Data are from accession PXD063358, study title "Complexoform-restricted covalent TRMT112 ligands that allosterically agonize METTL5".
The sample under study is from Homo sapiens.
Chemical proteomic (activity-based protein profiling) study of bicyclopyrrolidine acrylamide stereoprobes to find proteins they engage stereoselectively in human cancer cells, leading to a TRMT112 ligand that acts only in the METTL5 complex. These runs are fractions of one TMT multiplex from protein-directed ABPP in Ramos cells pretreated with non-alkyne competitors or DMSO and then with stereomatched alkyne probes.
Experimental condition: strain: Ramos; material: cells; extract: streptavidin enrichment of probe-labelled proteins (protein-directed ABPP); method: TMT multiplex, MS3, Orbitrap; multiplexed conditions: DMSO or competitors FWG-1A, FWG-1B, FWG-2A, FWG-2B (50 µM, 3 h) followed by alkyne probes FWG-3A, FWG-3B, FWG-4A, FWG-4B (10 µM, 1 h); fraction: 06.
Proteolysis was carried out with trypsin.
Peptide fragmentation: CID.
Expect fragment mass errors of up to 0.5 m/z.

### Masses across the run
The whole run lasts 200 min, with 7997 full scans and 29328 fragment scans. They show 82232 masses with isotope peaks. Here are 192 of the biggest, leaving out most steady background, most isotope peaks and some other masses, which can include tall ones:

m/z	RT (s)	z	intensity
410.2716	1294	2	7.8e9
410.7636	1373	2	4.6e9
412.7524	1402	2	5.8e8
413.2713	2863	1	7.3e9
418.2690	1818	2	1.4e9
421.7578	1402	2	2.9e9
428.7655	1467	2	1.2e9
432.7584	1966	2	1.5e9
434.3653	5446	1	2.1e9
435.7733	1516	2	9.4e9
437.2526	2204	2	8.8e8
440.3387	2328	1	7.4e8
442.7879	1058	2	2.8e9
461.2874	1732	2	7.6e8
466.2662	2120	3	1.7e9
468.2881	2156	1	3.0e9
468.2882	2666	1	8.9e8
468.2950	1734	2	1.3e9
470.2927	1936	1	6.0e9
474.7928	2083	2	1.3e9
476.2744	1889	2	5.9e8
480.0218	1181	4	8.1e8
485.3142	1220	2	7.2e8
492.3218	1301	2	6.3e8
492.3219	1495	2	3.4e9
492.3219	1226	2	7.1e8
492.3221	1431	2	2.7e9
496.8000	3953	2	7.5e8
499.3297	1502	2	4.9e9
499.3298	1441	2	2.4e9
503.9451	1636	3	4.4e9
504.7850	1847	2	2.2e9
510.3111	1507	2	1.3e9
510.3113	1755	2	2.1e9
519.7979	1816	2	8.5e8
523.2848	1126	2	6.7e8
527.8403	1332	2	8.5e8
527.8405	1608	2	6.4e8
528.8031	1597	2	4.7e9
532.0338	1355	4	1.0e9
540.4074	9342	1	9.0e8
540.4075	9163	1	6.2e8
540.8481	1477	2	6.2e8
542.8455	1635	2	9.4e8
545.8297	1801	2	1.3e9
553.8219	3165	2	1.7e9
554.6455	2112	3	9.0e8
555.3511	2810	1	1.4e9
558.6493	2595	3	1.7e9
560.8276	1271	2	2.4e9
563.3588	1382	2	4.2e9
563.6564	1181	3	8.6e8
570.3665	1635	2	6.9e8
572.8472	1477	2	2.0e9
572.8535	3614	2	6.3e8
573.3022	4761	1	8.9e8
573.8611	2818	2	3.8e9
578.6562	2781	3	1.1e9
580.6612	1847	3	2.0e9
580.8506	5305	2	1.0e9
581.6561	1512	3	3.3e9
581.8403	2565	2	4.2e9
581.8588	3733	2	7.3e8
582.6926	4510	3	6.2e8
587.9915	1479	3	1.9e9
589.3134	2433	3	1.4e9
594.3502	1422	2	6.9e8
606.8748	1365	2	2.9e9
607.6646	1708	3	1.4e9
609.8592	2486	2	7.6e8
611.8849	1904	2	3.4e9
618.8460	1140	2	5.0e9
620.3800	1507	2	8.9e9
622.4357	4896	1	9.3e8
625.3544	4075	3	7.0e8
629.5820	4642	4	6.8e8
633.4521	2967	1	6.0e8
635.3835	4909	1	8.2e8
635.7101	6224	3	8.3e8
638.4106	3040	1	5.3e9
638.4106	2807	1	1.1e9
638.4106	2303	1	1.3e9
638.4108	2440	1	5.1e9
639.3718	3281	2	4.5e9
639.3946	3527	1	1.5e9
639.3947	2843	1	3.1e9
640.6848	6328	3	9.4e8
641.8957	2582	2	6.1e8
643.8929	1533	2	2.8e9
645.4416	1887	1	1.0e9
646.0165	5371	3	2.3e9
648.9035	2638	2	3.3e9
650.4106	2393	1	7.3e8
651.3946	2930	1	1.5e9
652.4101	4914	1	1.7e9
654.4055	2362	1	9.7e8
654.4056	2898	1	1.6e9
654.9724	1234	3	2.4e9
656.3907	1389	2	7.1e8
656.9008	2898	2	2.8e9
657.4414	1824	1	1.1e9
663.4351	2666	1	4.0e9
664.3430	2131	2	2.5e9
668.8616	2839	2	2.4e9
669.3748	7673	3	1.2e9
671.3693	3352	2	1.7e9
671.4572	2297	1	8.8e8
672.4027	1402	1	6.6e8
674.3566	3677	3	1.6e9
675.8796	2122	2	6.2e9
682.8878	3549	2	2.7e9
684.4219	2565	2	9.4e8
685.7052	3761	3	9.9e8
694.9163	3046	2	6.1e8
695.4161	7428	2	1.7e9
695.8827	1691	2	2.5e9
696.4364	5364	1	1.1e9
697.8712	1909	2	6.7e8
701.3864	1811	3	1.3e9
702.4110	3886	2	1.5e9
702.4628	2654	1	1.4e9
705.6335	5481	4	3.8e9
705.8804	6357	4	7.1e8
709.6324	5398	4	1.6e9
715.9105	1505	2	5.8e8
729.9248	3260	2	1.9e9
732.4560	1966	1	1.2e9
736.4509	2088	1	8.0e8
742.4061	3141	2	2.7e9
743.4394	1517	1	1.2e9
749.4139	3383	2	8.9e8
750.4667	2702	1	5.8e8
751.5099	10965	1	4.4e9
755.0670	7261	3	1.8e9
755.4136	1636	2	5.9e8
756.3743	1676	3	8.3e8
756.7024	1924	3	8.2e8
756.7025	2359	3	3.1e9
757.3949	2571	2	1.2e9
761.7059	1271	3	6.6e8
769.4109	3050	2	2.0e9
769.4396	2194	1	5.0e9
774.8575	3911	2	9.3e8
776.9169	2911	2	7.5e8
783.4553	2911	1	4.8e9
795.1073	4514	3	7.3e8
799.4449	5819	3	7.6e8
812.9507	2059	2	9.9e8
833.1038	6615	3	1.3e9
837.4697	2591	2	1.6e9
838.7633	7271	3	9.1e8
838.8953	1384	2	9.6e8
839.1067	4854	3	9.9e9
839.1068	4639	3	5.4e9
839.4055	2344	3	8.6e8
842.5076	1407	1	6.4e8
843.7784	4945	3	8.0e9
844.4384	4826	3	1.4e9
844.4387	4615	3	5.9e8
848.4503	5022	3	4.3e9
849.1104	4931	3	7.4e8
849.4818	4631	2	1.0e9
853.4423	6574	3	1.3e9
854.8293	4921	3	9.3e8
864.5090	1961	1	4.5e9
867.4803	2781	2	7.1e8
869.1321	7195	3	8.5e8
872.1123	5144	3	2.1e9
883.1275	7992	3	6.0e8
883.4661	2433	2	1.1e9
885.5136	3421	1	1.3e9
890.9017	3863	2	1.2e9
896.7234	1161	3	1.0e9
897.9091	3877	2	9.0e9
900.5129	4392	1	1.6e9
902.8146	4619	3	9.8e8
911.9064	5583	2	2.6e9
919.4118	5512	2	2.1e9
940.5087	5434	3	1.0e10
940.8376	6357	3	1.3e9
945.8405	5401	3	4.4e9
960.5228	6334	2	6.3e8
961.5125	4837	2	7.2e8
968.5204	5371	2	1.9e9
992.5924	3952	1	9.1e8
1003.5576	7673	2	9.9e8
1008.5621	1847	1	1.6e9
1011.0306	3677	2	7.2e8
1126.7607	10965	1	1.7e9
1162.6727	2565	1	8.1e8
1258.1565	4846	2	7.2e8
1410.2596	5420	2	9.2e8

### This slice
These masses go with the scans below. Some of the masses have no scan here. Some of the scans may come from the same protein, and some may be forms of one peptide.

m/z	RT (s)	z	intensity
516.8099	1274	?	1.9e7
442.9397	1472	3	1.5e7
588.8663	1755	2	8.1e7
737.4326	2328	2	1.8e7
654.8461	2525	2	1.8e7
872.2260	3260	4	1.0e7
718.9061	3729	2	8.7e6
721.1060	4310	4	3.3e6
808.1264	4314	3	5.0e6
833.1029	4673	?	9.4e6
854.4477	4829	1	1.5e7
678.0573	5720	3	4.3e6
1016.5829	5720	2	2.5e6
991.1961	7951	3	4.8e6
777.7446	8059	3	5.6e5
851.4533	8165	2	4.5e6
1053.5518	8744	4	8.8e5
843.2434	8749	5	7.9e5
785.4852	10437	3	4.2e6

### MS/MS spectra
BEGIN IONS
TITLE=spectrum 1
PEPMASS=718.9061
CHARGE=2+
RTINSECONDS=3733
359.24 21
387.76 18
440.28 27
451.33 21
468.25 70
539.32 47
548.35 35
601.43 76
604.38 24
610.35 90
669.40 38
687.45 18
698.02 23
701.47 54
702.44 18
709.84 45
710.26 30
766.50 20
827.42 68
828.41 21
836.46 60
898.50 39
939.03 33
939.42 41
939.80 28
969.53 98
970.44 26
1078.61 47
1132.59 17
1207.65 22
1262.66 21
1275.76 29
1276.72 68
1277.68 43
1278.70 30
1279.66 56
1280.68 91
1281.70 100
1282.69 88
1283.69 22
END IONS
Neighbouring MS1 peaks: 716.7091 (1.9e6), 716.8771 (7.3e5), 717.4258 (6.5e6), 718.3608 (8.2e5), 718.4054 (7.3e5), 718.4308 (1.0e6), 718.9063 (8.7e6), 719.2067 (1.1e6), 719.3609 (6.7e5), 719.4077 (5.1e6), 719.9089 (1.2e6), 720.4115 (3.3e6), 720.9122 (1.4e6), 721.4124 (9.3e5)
Peak labels:
y3: 359.24
y5: 601.43
y7: 827.42
y8: 898.50
y9: 969.53
b1: 468.25
b2: 539.32
b3: 610.35
b5: 836.46
b7: 1078.61
b9: 1262.66
a1: 440.28
precursor-18^2+: 709.84
y7 isotope: 828.41
y9 isotope: 970.44
Candidates: {"(+304.21)-YAAPELEIAR": 0.99}
From: Serine incorporator 5 (SERINC5, Q86VE9)

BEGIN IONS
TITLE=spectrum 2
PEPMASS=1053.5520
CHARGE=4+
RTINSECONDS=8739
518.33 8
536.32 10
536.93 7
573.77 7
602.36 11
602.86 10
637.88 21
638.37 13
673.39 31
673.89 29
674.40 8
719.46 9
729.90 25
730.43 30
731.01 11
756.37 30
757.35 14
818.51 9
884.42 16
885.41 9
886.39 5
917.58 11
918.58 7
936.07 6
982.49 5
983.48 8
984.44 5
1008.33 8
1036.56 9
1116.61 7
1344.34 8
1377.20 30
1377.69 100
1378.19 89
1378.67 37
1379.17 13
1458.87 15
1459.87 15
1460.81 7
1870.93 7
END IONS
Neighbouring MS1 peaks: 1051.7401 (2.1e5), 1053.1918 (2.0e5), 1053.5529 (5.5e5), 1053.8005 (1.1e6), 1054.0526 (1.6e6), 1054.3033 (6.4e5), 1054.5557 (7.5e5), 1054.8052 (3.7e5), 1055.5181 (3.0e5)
Peak labels:
y6: 756.37
y7: 884.42
y8: 983.48
y25^2+: 1377.20
b4: 719.46
b5: 818.51
b6: 917.58
b9^2+: 573.77
b10^2+: 602.36
b11^2+: 637.88
b12^2+: 673.39
b13: 1458.87
b13^2+: 729.90
y6 isotope: 757.35
y7 isotope: 885.41
b6 isotope: 918.58
y8 isotope: 984.44
b13 isotope: 1459.87
Candidates: {"(+304.21)-VSVEVVTAGGAALPPPLLPPGDSEIEEGEIVQPEEEPR": 0.60, "none of these": 0.40}
From: Splicing factor, arginine/serine-rich 19 (SCAF1, Q9H7N4), if the peptide is right

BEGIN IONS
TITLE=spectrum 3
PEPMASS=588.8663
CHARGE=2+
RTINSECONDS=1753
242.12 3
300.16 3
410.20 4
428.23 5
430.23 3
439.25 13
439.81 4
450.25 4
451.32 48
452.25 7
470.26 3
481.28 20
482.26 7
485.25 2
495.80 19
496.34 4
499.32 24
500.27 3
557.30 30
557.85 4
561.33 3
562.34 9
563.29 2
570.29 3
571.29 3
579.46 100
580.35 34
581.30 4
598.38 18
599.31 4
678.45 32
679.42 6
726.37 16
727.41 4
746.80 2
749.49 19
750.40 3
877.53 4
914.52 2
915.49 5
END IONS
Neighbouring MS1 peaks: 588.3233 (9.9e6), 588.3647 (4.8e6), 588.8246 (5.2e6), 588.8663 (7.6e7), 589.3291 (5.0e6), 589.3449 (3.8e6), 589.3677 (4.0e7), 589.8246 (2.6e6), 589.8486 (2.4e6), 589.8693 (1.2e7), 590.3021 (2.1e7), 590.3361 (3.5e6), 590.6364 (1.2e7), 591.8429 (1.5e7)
Peak labels:
y1: 451.32
y2: 579.46
y3: 678.45
y4: 749.49
y5: 877.53
y5^2+: 439.25
y6^2+: 495.80
b3: 300.16
b4: 428.23
b5: 499.32
b6: 598.38
b7: 726.37
y2-18: 561.33
y2-17: 562.34
b4-18: 410.20
b5-18: 481.28
y1 isotope: 452.25
b5 isotope: 500.27
y2-17 isotope: 563.29
b6 isotope: 599.31
y3 isotope: 679.42
b7 isotope: 727.41
y4 isotope: 750.40
Candidates: {"SVIQAVQK(+304.21)": 0.50, "SVLQAVQK(+304.21)": 0.50}
From: Reticulon-3 (RTN3, O95197) (or a close relative)

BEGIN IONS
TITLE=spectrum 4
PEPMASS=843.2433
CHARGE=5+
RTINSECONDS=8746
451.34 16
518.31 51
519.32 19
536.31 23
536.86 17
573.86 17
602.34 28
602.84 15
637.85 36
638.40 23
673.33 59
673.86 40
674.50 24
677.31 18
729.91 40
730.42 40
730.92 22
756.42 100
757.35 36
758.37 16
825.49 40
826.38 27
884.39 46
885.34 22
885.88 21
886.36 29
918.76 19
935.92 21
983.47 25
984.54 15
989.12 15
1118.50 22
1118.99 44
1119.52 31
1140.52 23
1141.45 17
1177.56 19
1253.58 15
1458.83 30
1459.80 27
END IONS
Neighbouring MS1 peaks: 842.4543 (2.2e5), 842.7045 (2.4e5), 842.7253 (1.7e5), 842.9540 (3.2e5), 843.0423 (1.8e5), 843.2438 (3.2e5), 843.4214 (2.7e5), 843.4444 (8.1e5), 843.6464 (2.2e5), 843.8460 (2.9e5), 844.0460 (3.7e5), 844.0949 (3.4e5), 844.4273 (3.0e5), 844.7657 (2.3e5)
Peak labels:
y6: 756.42
y7: 884.39
y8: 983.47
y20^2+: 1118.99
b9^2+: 573.86
b10^2+: 602.34
b11^2+: 637.85
b12^2+: 673.33
b13: 1458.83
b13^2+: 729.91
y6 isotope: 757.35
y7 isotope: 885.34
y8 isotope: 984.54
b13 isotope: 1459.80
Candidates: {"(+304.21)-VSVEVVTAGGAALPPPLLPPGDSEIEEGEIVQPEEEPR selected as M+1": 0.60, "none of these": 0.40}
From: Splicing factor, arginine/serine-rich 19 (SCAF1, Q9H7N4), if the peptide is right

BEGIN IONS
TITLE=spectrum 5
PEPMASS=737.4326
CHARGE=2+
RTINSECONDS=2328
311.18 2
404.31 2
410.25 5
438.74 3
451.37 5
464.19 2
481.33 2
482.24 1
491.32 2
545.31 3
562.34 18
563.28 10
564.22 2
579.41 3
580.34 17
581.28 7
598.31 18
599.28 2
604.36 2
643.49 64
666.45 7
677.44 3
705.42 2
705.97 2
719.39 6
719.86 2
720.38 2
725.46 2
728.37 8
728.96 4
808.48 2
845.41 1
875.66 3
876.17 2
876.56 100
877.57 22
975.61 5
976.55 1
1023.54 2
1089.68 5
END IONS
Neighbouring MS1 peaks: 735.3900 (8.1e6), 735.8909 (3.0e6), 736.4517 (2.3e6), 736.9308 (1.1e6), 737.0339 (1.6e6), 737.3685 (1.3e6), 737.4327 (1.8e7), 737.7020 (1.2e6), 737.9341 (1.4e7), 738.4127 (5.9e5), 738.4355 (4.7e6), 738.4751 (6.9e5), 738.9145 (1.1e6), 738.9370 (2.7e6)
Peak labels:
y1: 451.37
y2: 579.41
y3: 666.45
y5: 876.56
y5^2+: 438.74
y6: 975.61
y7: 1089.68
y7^2+: 545.31
y9^2+: 643.49
b6: 598.31
b8: 808.48
b10: 1023.54
y2-17: 562.34
b6-18: 580.34
b7-18: 677.44
precursor-18^2+: 728.37
b6 isotope: 599.28
y5 isotope: 877.57
y6 isotope: 976.55
Candidates: {"STPVNVPISQK(+304.21)": 0.99}
From: Programmed cell death 6-interacting protein (PDCD6IP, Q8WUM4)

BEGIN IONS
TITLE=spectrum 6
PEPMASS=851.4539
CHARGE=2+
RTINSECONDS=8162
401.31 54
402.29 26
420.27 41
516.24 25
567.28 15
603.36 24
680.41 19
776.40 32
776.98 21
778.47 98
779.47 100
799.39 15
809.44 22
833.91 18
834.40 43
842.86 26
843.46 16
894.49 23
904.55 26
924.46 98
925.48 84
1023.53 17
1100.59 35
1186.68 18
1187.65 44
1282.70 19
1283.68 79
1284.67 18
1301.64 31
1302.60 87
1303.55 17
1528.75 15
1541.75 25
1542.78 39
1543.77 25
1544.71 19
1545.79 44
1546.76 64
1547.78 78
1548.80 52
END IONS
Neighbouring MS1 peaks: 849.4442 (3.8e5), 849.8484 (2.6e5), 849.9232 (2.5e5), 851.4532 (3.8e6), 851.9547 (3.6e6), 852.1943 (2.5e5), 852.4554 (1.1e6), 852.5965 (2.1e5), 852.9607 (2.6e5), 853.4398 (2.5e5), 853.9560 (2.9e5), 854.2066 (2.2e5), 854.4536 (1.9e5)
Peak labels:
y3: 401.31
y4: 516.24
y6: 778.47
y10: 1282.70
b1: 420.27
b2: 567.28
b3: 680.41
b4: 809.44
b5: 924.46
b7: 1186.68
b8: 1301.64
b8-18: 1283.68
b8-18 isotope: 1284.67
Candidates: {"(+304.21)-DFIEDYVDILR": 0.99}
From: Bromodomain adjacent to zinc finger domain protein 1A (BAZ1A, Q9NRL2)

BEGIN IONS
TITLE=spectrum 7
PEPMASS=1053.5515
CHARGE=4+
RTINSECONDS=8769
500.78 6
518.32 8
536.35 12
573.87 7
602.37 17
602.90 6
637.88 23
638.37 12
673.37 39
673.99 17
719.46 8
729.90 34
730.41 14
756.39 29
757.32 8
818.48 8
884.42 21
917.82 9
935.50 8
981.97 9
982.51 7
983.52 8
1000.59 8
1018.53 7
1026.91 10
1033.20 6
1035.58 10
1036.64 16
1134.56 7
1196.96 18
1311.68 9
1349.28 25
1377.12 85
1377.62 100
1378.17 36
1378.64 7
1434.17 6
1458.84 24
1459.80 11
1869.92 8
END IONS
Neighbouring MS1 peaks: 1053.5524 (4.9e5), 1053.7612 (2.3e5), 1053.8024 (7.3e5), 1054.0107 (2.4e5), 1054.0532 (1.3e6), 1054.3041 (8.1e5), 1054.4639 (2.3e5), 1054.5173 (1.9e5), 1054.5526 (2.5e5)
Peak labels:
y6: 756.39
y7: 884.42
y8: 983.52
y16: 1869.92
y16^2+: 935.50
y25^2+: 1377.62
y26^2+: 1434.17
b4: 719.46
b5: 818.48
b7: 1018.53
b9^2+: 573.87
b10^2+: 602.37
b11^2+: 637.88
b12^2+: 673.37
b13: 1458.84
b13^2+: 729.90
b7-18: 1000.59
y6 isotope: 757.32
b13 isotope: 1459.80
Candidates: {"(+304.21)-VSVEVVTAGGAALPPPLLPPGDSEIEEGEIVQPEEEPR": 0.90}
From: Splicing factor, arginine/serine-rich 19 (SCAF1, Q9H7N4)

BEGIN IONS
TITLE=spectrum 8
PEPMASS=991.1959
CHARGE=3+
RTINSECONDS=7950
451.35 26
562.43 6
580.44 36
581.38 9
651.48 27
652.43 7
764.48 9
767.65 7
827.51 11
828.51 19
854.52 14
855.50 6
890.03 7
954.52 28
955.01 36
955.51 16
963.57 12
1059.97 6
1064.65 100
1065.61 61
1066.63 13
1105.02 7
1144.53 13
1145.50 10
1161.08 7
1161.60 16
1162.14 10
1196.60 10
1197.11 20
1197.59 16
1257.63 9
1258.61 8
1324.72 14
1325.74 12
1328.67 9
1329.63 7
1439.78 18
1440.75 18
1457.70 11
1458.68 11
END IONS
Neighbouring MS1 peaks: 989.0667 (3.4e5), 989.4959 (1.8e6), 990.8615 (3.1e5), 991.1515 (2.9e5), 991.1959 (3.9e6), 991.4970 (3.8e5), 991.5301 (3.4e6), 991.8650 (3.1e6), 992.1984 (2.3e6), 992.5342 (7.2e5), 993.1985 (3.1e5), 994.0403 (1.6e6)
Peak labels:
y1: 451.35
y2: 580.44
y3: 651.48
y4: 764.48
y14^2+: 954.52
y16^2+: 1059.97
b5: 854.52
b7: 1064.65
b9: 1324.72
b10: 1439.78
b17^2+: 1105.02
b18^2+: 1161.08
b19^2+: 1197.11
y2-18: 562.43
y2 isotope: 581.38
y3 isotope: 652.43
b5 isotope: 855.50
b7 isotope: 1065.61
b9 isotope: 1325.74
b10 isotope: 1440.75
Candidates: {"(+304.21)-TYLGDPIPYDPQITAEELAEK(+304.21)": 0.99}
From: DGAT1/2-independent enzyme synthesizing storage lipids (TMEM68, Q96MH6)

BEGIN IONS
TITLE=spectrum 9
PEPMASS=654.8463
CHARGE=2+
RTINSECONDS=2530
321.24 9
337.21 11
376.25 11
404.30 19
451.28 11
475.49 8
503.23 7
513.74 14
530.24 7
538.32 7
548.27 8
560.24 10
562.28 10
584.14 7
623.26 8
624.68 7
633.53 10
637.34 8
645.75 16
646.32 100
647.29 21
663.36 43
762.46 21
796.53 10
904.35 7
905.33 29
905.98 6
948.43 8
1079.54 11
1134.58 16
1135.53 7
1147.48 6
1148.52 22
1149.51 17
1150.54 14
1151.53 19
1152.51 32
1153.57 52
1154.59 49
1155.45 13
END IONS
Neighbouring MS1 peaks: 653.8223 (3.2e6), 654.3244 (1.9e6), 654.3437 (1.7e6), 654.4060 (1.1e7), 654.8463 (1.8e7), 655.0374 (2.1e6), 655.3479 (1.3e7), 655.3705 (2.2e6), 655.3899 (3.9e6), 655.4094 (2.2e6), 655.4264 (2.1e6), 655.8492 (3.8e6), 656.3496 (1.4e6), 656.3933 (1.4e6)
Peak labels:
y5: 646.32
y8: 905.33
b1: 404.30
b3: 548.27
b4: 663.36
b5: 762.46
b6: 948.43
b8: 1134.58
a1: 376.25
precursor-18^2+: 645.75
y5 isotope: 647.29
b8 isotope: 1135.53
Candidates: {"(+304.21)-VGSDVWGER": 0.99}
From: Coiled-coil domain-containing protein 71L (CCDC71L, Q8N9Z2)

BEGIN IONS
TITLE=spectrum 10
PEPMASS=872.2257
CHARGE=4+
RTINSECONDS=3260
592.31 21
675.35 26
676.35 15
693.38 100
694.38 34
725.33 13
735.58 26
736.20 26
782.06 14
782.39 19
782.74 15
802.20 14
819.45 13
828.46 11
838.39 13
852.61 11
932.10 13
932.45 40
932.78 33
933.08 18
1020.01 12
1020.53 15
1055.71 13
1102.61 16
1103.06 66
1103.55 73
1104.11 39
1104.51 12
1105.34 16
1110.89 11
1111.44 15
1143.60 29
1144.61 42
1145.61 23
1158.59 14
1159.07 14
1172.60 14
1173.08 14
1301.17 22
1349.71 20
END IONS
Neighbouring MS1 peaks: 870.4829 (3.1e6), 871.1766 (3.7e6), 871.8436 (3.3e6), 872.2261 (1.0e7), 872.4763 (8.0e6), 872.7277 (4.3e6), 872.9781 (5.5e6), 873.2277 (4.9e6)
Peak labels:
y10: 1143.60
y13^2+: 725.33
y15^2+: 838.39
y17^2+: 1103.06
y17^3+: 735.58
y23^3+: 932.10
b3: 592.31
b4: 693.38
b14^2+: 1020.01
b16^2+: 1103.55
b17^2+: 1172.60
b17^3+: 782.06
b4-18: 675.35
b4 isotope: 694.38
Candidates: {"(+304.21)-ASETPPPVAQPK(+304.21)PEAPHPGLETTLQER": 0.90}
From: Coiled-coil and C2 domain-containing protein 1A (CC2D1A, Q6P1N0)

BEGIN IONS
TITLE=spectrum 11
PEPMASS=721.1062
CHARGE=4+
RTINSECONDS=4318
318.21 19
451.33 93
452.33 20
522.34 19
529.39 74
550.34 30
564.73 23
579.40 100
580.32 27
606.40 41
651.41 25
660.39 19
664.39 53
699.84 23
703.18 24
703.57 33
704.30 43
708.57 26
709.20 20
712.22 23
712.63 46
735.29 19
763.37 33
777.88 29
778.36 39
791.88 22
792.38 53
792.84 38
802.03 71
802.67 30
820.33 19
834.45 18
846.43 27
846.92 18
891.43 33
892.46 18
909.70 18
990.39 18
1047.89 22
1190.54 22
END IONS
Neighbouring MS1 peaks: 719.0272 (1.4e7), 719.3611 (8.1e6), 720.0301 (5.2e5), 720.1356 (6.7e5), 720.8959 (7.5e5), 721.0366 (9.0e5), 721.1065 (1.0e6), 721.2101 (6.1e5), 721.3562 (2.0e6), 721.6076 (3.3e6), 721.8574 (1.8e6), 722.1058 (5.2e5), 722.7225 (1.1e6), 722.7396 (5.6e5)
Peak labels:
y1: 451.33
y2: 550.34
y3: 651.41
y10^2+: 704.30
y11^2+: 777.88
y12^2+: 846.43
y12^3+: 564.73
b6: 891.43
b8: 1190.54
b15^2+: 990.39
b16^2+: 1047.89
a3: 606.40
b9^2+ or y14^3+: 664.39
y1 isotope: 452.33
b6 isotope: 892.46
Candidates: {"(+304.21)-EAEGAEWLHFASC(+57.02)GEDHTVK(+304.21)": 0.99}
From: Elongator complex protein 2 (ELP2, Q6IA86)

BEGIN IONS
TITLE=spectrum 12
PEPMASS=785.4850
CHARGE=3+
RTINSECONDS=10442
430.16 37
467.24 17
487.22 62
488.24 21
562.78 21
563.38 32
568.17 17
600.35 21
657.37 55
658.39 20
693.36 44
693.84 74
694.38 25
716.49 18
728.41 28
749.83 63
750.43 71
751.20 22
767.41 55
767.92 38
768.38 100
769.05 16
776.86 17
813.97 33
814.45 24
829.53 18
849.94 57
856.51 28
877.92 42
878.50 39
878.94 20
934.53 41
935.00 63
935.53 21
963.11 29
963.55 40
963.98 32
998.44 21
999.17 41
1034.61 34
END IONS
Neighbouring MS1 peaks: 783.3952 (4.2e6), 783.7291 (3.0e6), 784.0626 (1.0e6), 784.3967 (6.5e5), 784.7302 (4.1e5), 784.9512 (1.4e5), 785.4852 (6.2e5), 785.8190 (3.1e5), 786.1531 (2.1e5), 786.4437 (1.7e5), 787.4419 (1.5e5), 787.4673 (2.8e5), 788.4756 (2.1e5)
Peak labels:
y4: 430.16
y5: 487.22
y6: 600.35
y7: 657.37
y8: 728.41
y10: 856.51
y13^2+: 563.38
b4: 716.49
b5: 829.53
b11^2+: 693.84
b12^2+: 750.43
b14^2+: 813.97
b15^2+: 849.94
b16^2+: 877.92
b17^2+: 935.00
b18^2+: 963.55
b19^2+: 998.44
b20^2+: 1034.61
y9-18: 767.41
y5 isotope: 488.24
y7 isotope: 658.39
Candidates: {"(+304.21)-QALVLLTVSGVLAGAGLGAALR": 0.90}
From: Neutral amino acid transporter A (SLC1A4, P43007)

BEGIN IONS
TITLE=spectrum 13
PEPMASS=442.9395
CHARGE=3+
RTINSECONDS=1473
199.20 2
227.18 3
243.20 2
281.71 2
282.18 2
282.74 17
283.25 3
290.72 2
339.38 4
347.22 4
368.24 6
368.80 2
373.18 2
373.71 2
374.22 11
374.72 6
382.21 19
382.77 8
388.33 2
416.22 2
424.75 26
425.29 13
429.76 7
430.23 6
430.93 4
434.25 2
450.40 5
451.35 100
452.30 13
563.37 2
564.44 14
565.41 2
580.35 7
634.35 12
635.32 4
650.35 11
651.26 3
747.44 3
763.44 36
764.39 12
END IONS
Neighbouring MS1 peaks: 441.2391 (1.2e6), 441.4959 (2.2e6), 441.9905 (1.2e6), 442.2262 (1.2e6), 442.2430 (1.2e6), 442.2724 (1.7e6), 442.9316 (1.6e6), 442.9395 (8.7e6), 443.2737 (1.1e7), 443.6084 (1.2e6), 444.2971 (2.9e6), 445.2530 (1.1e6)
Peak labels:
y1: 451.35
y2: 564.44
y2^2+: 282.74
y3^2+: 339.38
b4: 450.40
b6: 650.35
b7: 763.44
b7^2+: 382.21
b7-18^2+: 373.18
y1 isotope: 452.30
y2 isotope: 565.41
b6 isotope: 651.26
b7 isotope: 764.39
Candidates: {"LQHAAELIK(+304.21)": 0.95}
From: Programmed cell death 6-interacting protein (PDCD6IP, Q8WUM4)

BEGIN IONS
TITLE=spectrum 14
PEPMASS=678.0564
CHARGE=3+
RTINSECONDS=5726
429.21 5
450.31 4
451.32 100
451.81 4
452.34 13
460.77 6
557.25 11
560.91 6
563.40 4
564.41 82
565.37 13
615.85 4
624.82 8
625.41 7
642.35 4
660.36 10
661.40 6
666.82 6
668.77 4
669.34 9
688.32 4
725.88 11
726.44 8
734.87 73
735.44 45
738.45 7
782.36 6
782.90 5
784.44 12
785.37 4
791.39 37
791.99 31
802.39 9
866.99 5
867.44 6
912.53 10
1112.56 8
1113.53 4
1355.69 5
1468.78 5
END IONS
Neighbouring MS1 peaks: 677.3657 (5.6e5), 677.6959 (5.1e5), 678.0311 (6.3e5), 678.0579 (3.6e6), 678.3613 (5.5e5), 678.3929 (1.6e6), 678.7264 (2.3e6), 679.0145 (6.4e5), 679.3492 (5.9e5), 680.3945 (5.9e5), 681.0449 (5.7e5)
Peak labels:
y1: 451.32
y2: 564.41
y5^2+: 460.77
y7^2+: 560.91
y8^2+: 624.82
y11^2+: 738.45
y12^2+: 802.39
y13^2+: 866.99
b4: 429.21
b5: 557.25
b8: 784.44
b9: 912.53
b11: 1112.56
b13: 1355.69
b14: 1468.78
b14^2+: 734.87
b15^2+: 791.39
y8-18^2+: 615.85
b13-18^2+: 669.34
b14-18^2+: 725.88
b15-18^2+: 782.36
y2 isotope: 565.37
b8 isotope: 785.37
b11 isotope: 1113.53
Candidates: {"SVIEQGGIQTVDQLIK(+304.21)": 0.99}
From: Programmed cell death 6-interacting protein (PDCD6IP, Q8WUM4)

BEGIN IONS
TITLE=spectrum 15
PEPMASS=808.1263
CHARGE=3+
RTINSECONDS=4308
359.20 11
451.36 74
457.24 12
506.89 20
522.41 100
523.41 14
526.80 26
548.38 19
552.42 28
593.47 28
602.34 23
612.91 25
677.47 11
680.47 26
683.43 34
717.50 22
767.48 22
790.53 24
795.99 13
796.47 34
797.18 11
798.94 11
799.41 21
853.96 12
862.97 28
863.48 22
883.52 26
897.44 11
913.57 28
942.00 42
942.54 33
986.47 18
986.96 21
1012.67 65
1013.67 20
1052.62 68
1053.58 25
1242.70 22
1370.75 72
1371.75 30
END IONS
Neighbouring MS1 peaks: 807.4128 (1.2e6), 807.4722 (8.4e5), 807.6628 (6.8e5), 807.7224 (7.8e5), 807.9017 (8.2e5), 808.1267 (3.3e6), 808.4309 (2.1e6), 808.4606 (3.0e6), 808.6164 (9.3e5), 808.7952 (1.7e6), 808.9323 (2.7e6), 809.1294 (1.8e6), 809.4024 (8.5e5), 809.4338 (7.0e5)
Peak labels:
y1: 451.36
y2: 522.41
y3: 593.47
y4: 680.47
y5: 767.48
y8: 1052.62
y8^2+: 526.80
y14^2+: 853.96
b3: 602.34
b4: 717.50
b6: 913.57
b7: 1012.67
b7^2+: 506.89
b9: 1242.70
b10: 1370.75
b17^2+: 986.96
y13-18^2+: 795.99
b9-18^2+: 612.91
b14-18^2+: 862.97
b16-18^2+: 942.00
y2 isotope: 523.41
b7 isotope: 1013.67
y8 isotope: 1053.58
b10 isotope: 1371.75
Candidates: {"(+304.21)-VVVDPVVTEQPSTSSAAK(+304.21)": 0.99}
From: PH-interacting protein (PHIP, Q8WWQ0)

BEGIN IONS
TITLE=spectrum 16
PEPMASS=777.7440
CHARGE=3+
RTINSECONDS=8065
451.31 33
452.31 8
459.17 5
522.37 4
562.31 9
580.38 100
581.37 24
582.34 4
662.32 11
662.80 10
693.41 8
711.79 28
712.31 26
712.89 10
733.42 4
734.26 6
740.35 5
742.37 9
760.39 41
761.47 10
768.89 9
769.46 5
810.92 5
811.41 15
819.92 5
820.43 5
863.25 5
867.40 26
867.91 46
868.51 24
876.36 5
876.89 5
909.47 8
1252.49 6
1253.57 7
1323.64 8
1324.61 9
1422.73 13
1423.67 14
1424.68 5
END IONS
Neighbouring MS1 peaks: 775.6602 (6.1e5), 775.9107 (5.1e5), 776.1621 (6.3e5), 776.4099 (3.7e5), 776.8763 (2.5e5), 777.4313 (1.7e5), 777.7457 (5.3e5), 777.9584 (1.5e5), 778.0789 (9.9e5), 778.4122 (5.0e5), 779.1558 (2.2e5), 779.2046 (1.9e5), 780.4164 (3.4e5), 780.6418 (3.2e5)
Peak labels:
y1: 451.31
y2: 580.38
y3: 693.41
y5: 909.47
b7: 740.35
b11: 1252.49
b12: 1323.64
b12^2+: 662.32
b13: 1422.73
b13^2+: 711.79
b15^2+: 819.92
b16^2+: 876.36
y2-18: 562.31
b15-18^2+: 810.92
b16-18^2+: 867.40
y1 isotope: 452.31
y2 isotope: 581.37
b13 isotope: 1423.67
Candidates: {"(+42.01)-MELPAVGEHVFAVESIEK(+304.21)": 0.90}
From: E3 SUMO-protein ligase CBX4 (CBX4, O00257)

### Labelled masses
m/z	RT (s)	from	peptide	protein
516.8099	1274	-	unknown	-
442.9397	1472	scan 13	LQHAAELIK(+304.21)	PDCD6IP
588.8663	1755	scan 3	SVIQAVQK(+304.21) (I or L uncertain)	RTN3 (or a close relative)
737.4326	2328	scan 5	STPVNVPISQK(+304.21)	PDCD6IP
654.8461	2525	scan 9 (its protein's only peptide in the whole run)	(+304.21)-VGSDVWGER	CCDC71L (rests on one peptide)
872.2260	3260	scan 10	(+304.21)-ASETPPPVAQPK(+304.21)PEAPHPGLETTLQER	CC2D1A
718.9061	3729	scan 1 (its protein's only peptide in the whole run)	(+304.21)-YAAPELEIAR	SERINC5 (rests on one peptide)
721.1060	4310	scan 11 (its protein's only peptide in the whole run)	(+304.21)-EAEGAEWLHFASC(+57.02)GEDHTVK(+304.21)	ELP2 (rests on one peptide)
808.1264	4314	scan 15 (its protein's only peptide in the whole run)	(+304.21)-VVVDPVVTEQPSTSSAAK(+304.21)	PHIP (rests on one peptide)
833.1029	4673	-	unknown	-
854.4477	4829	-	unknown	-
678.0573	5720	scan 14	SVIEQGGIQTVDQLIK(+304.21)	PDCD6IP
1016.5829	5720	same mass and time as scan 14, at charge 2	SVIEQGGIQTVDQLIK(+304.21)	PDCD6IP
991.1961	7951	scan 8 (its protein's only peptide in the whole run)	(+304.21)-TYLGDPIPYDPQITAEELAEK(+304.21)	TMEM68 (rests on one peptide)
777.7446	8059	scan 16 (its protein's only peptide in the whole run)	(+42.01)-MELPAVGEHVFAVESIEK(+304.21)	CBX4 (rests on one peptide)
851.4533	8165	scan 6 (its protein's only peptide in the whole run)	(+304.21)-DFIEDYVDILR	BAZ1A (rests on one peptide)
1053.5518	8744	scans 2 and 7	(+304.21)-VSVEVVTAGGAALPPPLLPPGDSEIEEGEIVQPEEEPR	SCAF1
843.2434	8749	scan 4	(+304.21)-VSVEVVTAGGAALPPPLLPPGDSEIEEGEIVQPEEEPR selected as M+1 (uncertain)	SCAF1, if the peptide is right
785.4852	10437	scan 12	(+304.21)-QALVLLTVSGVLAGAGLGAALR	SLC1A4

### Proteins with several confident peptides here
- Scans 5, 13 and 14: 3 peptides of Programmed cell death 6-interacting protein (PDCD6IP, Q8WUM4). These scans cover residues 277-285, 340-350 and 423-438 of its 868 residues.